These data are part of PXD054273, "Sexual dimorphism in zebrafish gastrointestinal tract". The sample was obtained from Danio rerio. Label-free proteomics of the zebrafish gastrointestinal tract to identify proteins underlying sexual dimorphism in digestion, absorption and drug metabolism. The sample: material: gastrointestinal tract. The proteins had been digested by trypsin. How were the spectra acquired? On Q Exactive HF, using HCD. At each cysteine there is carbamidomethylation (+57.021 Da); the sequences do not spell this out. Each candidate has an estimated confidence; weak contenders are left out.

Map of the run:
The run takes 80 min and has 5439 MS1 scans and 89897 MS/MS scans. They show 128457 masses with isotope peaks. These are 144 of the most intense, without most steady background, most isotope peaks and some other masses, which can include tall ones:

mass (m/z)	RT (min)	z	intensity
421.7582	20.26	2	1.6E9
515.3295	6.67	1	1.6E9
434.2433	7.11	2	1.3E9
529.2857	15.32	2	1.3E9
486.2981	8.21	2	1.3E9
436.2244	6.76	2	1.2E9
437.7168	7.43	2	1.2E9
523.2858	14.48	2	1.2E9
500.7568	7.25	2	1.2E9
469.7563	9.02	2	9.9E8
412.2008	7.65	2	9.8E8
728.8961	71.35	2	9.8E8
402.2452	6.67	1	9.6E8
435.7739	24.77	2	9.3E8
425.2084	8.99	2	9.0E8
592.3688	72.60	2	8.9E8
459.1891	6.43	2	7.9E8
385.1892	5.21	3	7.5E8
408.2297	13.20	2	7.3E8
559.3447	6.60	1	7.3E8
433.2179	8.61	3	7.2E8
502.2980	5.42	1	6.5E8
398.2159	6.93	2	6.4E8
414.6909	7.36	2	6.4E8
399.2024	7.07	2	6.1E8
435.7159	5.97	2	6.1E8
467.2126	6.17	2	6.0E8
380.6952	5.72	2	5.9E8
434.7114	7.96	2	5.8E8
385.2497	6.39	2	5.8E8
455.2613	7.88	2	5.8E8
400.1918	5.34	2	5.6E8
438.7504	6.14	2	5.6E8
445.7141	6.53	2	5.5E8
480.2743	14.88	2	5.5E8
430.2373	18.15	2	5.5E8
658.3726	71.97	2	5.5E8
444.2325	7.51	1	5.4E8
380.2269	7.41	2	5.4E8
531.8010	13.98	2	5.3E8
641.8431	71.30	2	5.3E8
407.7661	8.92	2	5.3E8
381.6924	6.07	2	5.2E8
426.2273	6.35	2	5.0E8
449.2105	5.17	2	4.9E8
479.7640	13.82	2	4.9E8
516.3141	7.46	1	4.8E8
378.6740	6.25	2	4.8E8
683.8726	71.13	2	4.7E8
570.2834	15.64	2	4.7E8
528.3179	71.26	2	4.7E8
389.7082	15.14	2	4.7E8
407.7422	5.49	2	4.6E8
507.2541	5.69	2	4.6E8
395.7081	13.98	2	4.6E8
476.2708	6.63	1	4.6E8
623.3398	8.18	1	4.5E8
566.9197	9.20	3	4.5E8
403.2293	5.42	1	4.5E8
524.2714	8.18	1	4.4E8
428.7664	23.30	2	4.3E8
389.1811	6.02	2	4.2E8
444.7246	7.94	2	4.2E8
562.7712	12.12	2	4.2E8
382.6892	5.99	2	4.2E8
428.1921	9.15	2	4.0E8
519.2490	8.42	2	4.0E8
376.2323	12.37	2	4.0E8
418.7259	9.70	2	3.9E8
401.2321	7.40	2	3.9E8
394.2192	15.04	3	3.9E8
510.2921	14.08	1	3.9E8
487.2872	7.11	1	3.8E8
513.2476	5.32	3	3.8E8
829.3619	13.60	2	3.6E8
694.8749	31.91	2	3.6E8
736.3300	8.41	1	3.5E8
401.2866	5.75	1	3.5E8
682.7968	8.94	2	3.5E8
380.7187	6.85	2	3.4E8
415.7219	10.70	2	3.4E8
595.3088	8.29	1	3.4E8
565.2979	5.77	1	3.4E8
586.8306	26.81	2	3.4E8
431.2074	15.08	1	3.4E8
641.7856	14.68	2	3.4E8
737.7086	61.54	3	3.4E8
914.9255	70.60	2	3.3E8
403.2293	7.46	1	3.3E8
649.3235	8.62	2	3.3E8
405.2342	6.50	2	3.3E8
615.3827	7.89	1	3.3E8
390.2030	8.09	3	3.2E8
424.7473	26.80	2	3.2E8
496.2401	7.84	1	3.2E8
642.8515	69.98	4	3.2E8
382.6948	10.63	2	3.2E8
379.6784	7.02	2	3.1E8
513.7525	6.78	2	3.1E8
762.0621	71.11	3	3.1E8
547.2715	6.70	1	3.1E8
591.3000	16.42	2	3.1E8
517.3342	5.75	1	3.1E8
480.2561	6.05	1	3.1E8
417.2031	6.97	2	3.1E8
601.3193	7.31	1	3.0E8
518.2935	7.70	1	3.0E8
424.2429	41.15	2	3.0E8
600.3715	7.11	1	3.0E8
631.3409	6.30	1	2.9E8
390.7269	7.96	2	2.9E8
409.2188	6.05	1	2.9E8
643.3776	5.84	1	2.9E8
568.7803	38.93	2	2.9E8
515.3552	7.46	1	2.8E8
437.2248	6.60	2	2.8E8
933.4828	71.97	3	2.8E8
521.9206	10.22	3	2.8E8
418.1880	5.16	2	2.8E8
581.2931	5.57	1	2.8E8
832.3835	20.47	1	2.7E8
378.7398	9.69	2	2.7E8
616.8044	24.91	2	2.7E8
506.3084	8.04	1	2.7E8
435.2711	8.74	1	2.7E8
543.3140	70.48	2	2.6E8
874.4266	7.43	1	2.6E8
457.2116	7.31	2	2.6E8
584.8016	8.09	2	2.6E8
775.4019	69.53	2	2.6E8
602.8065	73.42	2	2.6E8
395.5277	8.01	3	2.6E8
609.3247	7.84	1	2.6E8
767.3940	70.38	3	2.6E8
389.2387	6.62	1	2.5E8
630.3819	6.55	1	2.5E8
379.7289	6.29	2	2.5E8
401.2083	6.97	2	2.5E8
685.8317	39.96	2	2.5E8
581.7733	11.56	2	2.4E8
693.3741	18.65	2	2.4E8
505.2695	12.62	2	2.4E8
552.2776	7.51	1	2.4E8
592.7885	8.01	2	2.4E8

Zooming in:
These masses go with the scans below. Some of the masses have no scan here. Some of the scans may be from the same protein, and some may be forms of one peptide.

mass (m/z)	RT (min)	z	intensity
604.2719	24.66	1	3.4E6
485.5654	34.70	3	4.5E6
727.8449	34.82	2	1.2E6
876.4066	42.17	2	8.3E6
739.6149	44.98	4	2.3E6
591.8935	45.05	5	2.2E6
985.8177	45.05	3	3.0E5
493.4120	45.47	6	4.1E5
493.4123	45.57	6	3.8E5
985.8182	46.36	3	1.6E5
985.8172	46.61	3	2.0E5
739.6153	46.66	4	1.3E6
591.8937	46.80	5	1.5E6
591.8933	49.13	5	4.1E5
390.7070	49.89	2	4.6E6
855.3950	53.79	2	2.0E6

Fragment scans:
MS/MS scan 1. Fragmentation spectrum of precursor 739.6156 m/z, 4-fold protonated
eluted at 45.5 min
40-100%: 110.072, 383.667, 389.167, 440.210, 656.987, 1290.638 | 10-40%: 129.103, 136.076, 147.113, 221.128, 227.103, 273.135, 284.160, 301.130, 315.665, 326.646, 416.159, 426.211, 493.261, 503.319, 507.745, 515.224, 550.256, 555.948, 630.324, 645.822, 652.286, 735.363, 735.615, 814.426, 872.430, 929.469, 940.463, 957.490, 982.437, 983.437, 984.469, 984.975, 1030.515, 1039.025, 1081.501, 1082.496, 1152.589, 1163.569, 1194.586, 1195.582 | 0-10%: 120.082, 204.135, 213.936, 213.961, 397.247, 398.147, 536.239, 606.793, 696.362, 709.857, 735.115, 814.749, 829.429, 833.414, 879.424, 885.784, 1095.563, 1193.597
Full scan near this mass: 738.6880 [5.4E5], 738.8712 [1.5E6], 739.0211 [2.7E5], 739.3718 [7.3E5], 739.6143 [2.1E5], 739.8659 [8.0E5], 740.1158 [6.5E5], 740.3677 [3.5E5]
Ions assigned:
y1 +K	147.113
y2 +G	204.135
y5 +STT	493.261
y6 +H	630.324
y6++	315.665
y9 +DAL	929.469
y11 +TY	1193.597
y12 +P	1290.638
y12++	645.822
y16++	872.430
y18++ +GL	957.490
y19++ +Y	1039.025
y20++ +L	1095.563
y21++ +N	1152.589
y24+++ +DVH	885.784
b2 +HY	301.130
b3 +D	416.159
b4 +V	515.224
b5 +H	652.286
b5++	326.646
b6++ +N	383.667
b7 +L	879.424
b7++	440.210
b9++ +YG	550.256
b10++ +L	606.793
b14++	833.414
b14+++	555.948
b20++	1163.569
y1-H2O	129.103
y19-NH3++	1030.515
b3-H2O	398.147
b9-H2O	1081.501
b10-H2O	1194.586
a2	273.135
precursor-H2O++++	735.115
precursor-NH3++++	735.363
imm H	110.072
imm Y	136.076
precursor-NH3++++ M+1	735.615
b10-H2O M+1	1195.582
Proposed peptide: HYDVHNLYGLSHTKPTYDALHSTTGK
Certainty: confident, 99%
Source protein: Sucrase-isomaltase, intestinal (si, A0AC58HWA7)

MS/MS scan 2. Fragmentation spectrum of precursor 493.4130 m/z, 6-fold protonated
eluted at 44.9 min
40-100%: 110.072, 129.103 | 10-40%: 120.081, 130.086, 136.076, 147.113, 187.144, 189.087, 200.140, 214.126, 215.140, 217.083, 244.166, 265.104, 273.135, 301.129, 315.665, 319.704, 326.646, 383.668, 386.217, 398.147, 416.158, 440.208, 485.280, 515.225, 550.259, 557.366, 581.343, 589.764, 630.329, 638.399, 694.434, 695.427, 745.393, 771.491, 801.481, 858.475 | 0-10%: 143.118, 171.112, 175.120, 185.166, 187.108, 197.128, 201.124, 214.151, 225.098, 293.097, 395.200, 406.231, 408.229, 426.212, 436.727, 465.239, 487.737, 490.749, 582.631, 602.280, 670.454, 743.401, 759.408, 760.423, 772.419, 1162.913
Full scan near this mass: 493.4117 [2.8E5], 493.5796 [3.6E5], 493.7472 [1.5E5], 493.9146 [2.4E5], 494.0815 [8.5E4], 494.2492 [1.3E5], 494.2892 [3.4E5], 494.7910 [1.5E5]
The same neutral mass as scan 1, in a different charge state. Recurring here: scan 1's b4, b5++, b6++, b7++, b9++, y1, y6 and y6++.
Ions assigned:
y1 +K	147.113
y4 +TTG	406.231
y6 +HS	630.329
y6++	315.665
y7 +L	743.401
y9++ +DA	465.239
b2 +HY	301.129
b3 +D	416.158
b4 +V	515.225
b5++ +H	326.646
b6++ +N	383.668
b7++ +L	440.208
b9++ +YG	550.259
y1-H2O	129.103
y1-NH3	130.086
y2-NH3	187.108
b3-H2O	398.147
a2	273.135
imm H	110.072
imm Y	136.076
Proposed peptide: HYDVHNLYGLSHTKPTYDALHSTTGK
Certainty: probable, 90%
Source protein: Sucrase-isomaltase, intestinal (si, A0AC58HWA7)

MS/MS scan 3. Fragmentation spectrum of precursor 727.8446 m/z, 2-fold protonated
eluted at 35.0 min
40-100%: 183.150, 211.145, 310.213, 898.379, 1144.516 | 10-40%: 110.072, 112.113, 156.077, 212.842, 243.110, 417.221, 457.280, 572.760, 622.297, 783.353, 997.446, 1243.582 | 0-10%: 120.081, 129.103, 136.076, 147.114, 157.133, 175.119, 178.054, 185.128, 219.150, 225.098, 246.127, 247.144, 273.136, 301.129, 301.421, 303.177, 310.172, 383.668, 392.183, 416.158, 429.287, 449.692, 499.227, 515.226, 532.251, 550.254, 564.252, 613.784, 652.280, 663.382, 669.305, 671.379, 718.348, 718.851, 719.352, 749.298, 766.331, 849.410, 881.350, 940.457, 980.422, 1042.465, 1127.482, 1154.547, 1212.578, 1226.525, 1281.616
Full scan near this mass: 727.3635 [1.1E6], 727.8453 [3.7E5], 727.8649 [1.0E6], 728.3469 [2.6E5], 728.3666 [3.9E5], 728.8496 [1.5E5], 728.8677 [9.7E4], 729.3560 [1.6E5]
Compared with scan 1, the neutral mass is about 1500.76 Da lighter. Shared peaks include that scan's b2, b3, b4, b5, b6++ and b9++.
Ions assigned:
y1 +H	156.077
y2 +S	243.110
y8	940.457
y10 +DV	1154.547
b2 +HY	301.129
b3 +D	416.158
b4 +V	515.226
b5 +H	652.280
b6 +N	766.331
b6++	383.668
b8 +LY	1042.465
b9++ +G	550.254
b10 +L	1212.578
y2-H2O	225.098
b6-NH3	749.298
b11-H2O	1281.616
a2	273.136
precursor-H2O++	718.851
imm H	110.072
imm Y	136.076
precursor-H2O++ M+1	719.352
Proposed peptide: HYDVHNLYGLSH
Certainty: probable, 90%
Source protein: Sucrase-isomaltase, intestinal (si, A0AC58HWA7)

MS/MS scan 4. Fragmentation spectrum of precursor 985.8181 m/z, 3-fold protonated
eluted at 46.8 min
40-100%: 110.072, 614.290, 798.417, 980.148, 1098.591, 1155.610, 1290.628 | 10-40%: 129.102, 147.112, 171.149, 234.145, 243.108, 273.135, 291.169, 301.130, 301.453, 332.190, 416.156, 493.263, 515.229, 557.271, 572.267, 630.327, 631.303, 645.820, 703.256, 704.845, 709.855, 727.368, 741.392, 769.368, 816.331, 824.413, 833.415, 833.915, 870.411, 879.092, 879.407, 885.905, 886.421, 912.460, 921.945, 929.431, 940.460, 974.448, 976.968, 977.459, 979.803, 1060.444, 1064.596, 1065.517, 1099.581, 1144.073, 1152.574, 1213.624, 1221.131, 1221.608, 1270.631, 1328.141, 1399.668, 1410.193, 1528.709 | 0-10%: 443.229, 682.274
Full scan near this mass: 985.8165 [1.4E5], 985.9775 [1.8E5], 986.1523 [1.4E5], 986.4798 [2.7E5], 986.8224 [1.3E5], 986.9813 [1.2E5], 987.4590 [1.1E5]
The same neutral mass as scan 1, in a different charge state. Shared peaks include that scan's b7, b14++, y1, y5, y6, y12, y12++ and y21++.
Ions assigned:
y1 +K	147.112
y5	493.263
y6 +H	630.327
y12	1290.628
y12++	645.820
y13++ +K	709.855
y21++	1152.574
y22++ +H	1221.131
y23++ +V	1270.631
y24++ +D	1328.141
b2 +HY	301.130
b3 +D	416.156
b4 +V	515.229
b7 +HNL	879.407
b13++	769.368
b14++ +K	833.415
y1-H2O	129.102
y21-NH3++	1144.073
b14-H2O++	824.413
a2	273.135
precursor-H2O+++	979.803
precursor-NH3+++	980.148
imm H	110.072
b14++ M+1	833.915
Proposed peptide: HYDVHNLYGLSHTKPTYDALHSTTGK
Certainty: probable, 90%
Source protein: Sucrase-isomaltase, intestinal (si, A0AC58HWA7)

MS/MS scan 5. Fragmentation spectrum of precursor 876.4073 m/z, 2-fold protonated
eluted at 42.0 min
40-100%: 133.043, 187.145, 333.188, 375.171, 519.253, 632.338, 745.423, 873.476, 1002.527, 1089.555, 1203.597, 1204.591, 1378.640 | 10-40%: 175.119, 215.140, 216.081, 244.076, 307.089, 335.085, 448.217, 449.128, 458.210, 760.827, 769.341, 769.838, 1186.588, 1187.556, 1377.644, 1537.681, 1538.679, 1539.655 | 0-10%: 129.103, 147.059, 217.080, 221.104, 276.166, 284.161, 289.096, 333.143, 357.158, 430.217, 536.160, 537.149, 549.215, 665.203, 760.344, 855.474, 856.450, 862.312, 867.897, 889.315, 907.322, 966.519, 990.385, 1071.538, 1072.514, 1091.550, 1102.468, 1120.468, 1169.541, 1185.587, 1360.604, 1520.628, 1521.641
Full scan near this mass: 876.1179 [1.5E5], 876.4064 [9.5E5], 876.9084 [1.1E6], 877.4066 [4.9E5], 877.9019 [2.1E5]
Ions assigned: -
Proposed peptide: unassigned

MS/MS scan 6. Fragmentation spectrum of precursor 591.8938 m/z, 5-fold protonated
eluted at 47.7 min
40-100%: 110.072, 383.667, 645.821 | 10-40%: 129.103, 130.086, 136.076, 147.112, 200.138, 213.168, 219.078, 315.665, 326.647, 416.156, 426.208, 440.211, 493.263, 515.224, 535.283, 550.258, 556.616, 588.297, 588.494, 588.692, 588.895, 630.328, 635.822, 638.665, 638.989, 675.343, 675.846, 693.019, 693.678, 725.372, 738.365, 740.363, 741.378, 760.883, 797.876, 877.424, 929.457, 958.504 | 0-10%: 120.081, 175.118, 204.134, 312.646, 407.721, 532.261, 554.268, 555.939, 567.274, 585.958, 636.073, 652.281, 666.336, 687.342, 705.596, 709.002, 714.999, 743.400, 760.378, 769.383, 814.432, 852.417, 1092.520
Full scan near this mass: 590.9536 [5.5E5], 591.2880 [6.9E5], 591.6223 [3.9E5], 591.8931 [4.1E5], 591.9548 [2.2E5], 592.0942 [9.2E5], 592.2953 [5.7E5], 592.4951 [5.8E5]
Same neutral mass as scan 4, at another charge. Recurring here: that scan's b3, b4, y1, y5, y6 and y12++.
Ions assigned:
y1 +K	147.112
y2 +G	204.134
y5 +STT	493.263
y6 +H	630.328
y6++	315.665
y7 +L	743.400
y8 +A	814.432
y8++	407.721
y9 +D	929.457
y10 +Y	1092.520
y12++ +PT	645.821
y14++ +TK	760.378
y18+++	638.665
y19+++ +Y	693.019
b3 +HYD	416.156
b4 +V	515.224
b5 +H	652.281
b5++	326.647
b6++ +N	383.667
b7++ +L	440.211
b9++ +YG	550.258
b14+++	555.939
b15+++ +P	588.297
b19+++	738.365
y1-H2O	129.103
y1-NH3	130.086
precursor-NH3^5	588.494
imm H	110.072
imm Y	136.076
precursor-NH3^5 M+1	588.692
precursor-NH3^5 M+2	588.895
y14++ M+1	760.883
Proposed peptide: HYDVHNLYGLSHTKPTYDALHSTTGK
Certainty: confident, 99%
Source protein: Sucrase-isomaltase, intestinal (si, A0AC58HWA7)

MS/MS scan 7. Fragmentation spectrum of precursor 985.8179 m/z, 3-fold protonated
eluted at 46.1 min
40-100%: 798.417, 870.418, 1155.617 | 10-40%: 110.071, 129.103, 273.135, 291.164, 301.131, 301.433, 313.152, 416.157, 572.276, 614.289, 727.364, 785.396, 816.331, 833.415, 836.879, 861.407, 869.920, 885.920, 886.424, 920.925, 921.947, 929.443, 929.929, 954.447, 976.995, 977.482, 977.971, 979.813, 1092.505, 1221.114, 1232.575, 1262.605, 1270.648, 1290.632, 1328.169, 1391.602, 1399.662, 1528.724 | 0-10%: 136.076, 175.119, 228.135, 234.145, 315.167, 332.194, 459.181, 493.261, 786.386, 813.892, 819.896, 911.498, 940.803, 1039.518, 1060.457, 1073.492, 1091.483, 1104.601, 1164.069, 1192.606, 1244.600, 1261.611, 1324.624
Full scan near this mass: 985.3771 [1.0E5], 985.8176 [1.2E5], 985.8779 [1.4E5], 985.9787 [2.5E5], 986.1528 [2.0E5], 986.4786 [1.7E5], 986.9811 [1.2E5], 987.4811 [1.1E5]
The same precursor as scan 4. Recurring here: scan 4's b2, b3, b14++, y5, y12, y22++, y23++ and y24++.
Ions assigned:
y5	493.261
y12	1290.632
y22++	1221.114
y23++ +V	1270.648
y24++ +D	1328.169
b2 +HY	301.131
b3 +D	416.157
b14++	833.415
y1-H2O	129.103
b7-H2O	861.407
a2	273.135
precursor-H2O+++	979.813
imm H	110.071
imm Y	136.076
Proposed peptide: HYDVHNLYGLSHTKPTYDALHSTTGK
Certainty: possible, 60%
Also possible: other [possible, 40%]
Source protein: Sucrase-isomaltase, intestinal (si, A0AC58HWA7), if the peptide is right

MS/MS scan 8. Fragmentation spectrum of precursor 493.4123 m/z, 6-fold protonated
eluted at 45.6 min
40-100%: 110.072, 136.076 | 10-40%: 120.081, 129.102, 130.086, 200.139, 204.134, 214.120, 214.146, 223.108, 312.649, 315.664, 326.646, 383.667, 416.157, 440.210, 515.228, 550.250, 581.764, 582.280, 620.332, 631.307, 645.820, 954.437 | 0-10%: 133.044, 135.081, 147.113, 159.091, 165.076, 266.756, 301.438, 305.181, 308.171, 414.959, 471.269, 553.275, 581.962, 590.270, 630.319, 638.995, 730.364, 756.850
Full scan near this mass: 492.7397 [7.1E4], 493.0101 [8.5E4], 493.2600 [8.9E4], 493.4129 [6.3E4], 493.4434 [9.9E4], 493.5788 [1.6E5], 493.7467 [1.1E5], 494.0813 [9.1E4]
Same neutral mass as scan 4, in a different charge state. Shared peaks include scan 4's b3, b4, y1, y6 and y12++.
Ions assigned:
y1 +K	147.113
y2 +G	204.134
y3 +T	305.181
y6 +HST	630.319
y6++	315.664
y12++	645.820
y16+++	581.962
b3 +HYD	416.157
b4 +V	515.228
b5++ +H	326.646
b6++ +N	383.667
b7++ +L	440.210
b9++ +YG	550.250
y1-H2O	129.102
y1-NH3	130.086
imm H	110.072
imm Y	136.076
Proposed peptide: HYDVHNLYGLSHTKPTYDALHSTTGK
Certainty: probable, 90%
Source protein: Sucrase-isomaltase, intestinal (si, A0AC58HWA7)

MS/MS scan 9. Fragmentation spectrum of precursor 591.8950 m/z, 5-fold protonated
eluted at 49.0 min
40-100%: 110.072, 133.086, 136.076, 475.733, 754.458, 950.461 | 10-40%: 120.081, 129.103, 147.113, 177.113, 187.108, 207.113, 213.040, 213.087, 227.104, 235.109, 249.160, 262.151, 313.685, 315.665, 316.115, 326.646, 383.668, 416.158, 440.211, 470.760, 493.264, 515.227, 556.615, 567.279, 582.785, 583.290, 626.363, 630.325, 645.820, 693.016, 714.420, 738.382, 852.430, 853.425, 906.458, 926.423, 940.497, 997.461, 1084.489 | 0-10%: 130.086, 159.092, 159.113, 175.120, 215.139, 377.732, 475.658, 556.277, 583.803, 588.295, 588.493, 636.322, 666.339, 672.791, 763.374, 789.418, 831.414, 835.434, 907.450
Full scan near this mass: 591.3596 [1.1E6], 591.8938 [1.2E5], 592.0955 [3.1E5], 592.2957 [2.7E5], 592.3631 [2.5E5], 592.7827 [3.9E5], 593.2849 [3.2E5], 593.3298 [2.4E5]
The same neutral mass as scan 2, in a different charge state, but 4 min later. Shared peaks include scan 2's b3, b4, b5++, b6++, b7++, y1, y6 and y6++.
Ions assigned:
y1 +K	147.113
y5	493.264
y6 +H	630.325
y6++	315.665
y12++	645.820
y19+++	693.016
b3 +HYD	416.158
b4 +V	515.227
b5++ +H	326.646
b6++ +N	383.668
b7++ +L	440.211
b15+++	588.295
y1-H2O	129.103
y1-NH3	130.086
y2-NH3	187.108
precursor-NH3^5	588.493
imm H	110.072
imm Y	136.076
Proposed peptide: HYDVHNLYGLSHTKPTYDALHSTTGK
Certainty: probable, 90%
Source protein: Sucrase-isomaltase, intestinal (si, A0AC58HWA7)

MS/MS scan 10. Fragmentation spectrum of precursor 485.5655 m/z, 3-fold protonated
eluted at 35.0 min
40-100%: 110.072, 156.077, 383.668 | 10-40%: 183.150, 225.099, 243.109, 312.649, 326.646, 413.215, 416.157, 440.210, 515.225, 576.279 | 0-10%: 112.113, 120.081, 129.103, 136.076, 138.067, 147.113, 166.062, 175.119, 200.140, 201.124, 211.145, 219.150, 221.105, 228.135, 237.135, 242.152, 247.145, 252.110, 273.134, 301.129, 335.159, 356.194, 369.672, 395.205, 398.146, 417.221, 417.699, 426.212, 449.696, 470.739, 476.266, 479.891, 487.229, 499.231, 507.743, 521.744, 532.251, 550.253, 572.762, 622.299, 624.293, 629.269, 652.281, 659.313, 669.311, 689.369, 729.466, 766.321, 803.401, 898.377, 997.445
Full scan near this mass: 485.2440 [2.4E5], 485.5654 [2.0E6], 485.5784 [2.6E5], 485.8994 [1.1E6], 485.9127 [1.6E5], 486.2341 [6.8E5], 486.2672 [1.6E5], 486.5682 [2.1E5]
Same neutral mass as scan 3, in a different charge state and at about the same time. The peaks in common include scan 3's b3, b4, b5, b6, b6++, b9++, y1 and y2.
Ions assigned:
y1 +H	156.077
y2 +S	243.109
y3 +L	356.194
y4 +G	413.215
y5 +Y	576.279
y6 +L	689.369
y7 +N	803.401
y8++ +H	470.739
y11++ +YDV	659.313
b2 +HY	301.129
b3 +D	416.157
b4 +V	515.225
b5 +H	652.281
b5++	326.646
b6 +N	766.321
b6++	383.668
b7++ +L	440.210
b8++ +Y	521.744
b9++ +G	550.253
y1-H2O	138.067
y2-H2O	225.099
y4-H2O	395.205
b3-H2O	398.146
a2	273.134
a4	487.229
a5	624.293
precursor-NH3+++	479.891
int. NL-CO	200.140
int. LS	201.124
int. NL	228.135
int. VH	237.135
int. HN	252.110
imm H	110.072
imm Y	136.076
Proposed peptide: HYDVHNLYGLSH
Certainty: confident, 99%
Source protein: Sucrase-isomaltase, intestinal (si, A0AC58HWA7)

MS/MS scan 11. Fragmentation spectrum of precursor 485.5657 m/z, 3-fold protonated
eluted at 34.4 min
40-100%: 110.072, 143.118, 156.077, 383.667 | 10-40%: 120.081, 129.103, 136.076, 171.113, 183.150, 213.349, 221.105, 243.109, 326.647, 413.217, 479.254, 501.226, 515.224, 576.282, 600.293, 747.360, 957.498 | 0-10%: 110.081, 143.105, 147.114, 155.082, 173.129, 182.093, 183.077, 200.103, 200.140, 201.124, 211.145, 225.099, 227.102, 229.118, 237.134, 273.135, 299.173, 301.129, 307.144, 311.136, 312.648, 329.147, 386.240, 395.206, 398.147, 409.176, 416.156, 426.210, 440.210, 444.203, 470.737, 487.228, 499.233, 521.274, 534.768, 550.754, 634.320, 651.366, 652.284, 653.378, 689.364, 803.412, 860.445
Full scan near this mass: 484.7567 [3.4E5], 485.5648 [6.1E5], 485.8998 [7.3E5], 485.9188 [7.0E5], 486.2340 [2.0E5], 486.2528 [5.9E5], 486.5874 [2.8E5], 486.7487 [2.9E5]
Same precursor as scan 10. Shared peaks include that scan's b7++, y1, y2, y4, y5, y6, y7 and y8++.
Ions assigned:
y1 +H	156.077
y2 +S	243.109
y4 +GL	413.217
y5 +Y	576.282
y6 +L	689.364
y7 +N	803.412
y8++ +H	470.737
b2 +HY	301.129
b3 +D	416.156
b4 +V	515.224
b5 +H	652.284
b5++	326.647
b6++ +N	383.667
b7++ +L	440.210
y2-H2O	225.099
y4-H2O	395.206
b3-H2O	398.147
a2	273.135
a4	487.228
int. GL-CO	143.118
int. GL	171.113
int. LS-CO	173.129
int. LS	201.124
int. VH	237.134
imm H	110.072
imm Y	136.076
Proposed peptide: HYDVHNLYGLSH
Certainty: confident, 99%
Source protein: Sucrase-isomaltase, intestinal (si, A0AC58HWA7)

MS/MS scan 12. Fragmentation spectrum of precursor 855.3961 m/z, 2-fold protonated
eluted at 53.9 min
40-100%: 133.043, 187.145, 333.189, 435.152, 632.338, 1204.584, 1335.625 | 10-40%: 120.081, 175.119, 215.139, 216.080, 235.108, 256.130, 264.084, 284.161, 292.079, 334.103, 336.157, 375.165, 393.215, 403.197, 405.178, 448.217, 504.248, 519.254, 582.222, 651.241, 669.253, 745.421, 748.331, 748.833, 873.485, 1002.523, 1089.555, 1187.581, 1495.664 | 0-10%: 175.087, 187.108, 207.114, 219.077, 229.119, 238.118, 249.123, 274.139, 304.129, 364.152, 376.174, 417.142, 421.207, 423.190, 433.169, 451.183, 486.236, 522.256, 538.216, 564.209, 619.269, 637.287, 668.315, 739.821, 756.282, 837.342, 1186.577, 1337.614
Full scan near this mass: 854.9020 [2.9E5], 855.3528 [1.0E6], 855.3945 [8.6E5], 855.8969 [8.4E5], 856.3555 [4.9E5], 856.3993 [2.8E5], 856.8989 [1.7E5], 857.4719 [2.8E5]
Ions assigned:
y1 +R	175.119
y3 +GT	333.189
y4 +D	448.217
y5 +A	519.254
y6 +L	632.338
y7 +I	745.421
y8 +Q	873.485
y9 +E	1002.523
y10 +S	1089.555
y11 +N(deam)	1204.584
y12 +M	1335.625
y12++	668.315
y13 +C	1495.664
y13++	748.331
b2 +TL	215.139
y11-H2O	1186.577
y13-NH3++	739.821
a2	187.145
int. CM-CO	264.084
int. CM	292.079
imm C(cam)	133.043
y13++ M+1	748.833
y11-H2O M+1	1187.581
Proposed peptide: TLCMN(deam)SEQILADGTR
Certainty: confident, 99%
Source protein: Sucrase-isomaltase, intestinal (si, A0AC58HWA7)

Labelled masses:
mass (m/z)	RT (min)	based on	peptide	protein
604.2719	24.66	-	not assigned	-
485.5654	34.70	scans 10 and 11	HYDVHNLYGLSH	Sucrase-isomaltase, intestinal (A0AC58HWA7)
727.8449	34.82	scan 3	HYDVHNLYGLSH	Sucrase-isomaltase, intestinal (A0AC58HWA7)
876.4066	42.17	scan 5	not assigned	-
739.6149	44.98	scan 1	HYDVHNLYGLSHTKPTYDALHSTTGK	Sucrase-isomaltase, intestinal (A0AC58HWA7)
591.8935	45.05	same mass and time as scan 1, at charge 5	HYDVHNLYGLSHTKPTYDALHSTTGK	Sucrase-isomaltase, intestinal (A0AC58HWA7)
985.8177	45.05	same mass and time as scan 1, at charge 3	HYDVHNLYGLSHTKPTYDALHSTTGK	Sucrase-isomaltase, intestinal (A0AC58HWA7)
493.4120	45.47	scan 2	HYDVHNLYGLSHTKPTYDALHSTTGK	Sucrase-isomaltase, intestinal (A0AC58HWA7)
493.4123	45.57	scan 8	HYDVHNLYGLSHTKPTYDALHSTTGK	Sucrase-isomaltase, intestinal (A0AC58HWA7)
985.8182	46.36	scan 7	HYDVHNLYGLSHTKPTYDALHSTTGK (uncertain)	Sucrase-isomaltase, intestinal (A0AC58HWA7), if the peptide is right
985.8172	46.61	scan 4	HYDVHNLYGLSHTKPTYDALHSTTGK	Sucrase-isomaltase, intestinal (A0AC58HWA7)
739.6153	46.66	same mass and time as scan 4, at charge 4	HYDVHNLYGLSHTKPTYDALHSTTGK	Sucrase-isomaltase, intestinal (A0AC58HWA7)
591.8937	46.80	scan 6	HYDVHNLYGLSHTKPTYDALHSTTGK	Sucrase-isomaltase, intestinal (A0AC58HWA7)
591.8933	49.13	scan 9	HYDVHNLYGLSHTKPTYDALHSTTGK	Sucrase-isomaltase, intestinal (A0AC58HWA7)
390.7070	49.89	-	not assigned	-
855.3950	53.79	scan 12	TLCMN(deam)SEQILADGTR	Sucrase-isomaltase, intestinal (A0AC58HWA7)

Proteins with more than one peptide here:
- Scans 1, 2, 3, 4, 6, 8, 9, 10, 11 and 12: 3 peptides of Sucrase-isomaltase, intestinal (si, A0AC58HWA7). These scans cover residues 1418-1432 and 1435-1460 of its 1809 residues. Scan 7 may belong here too.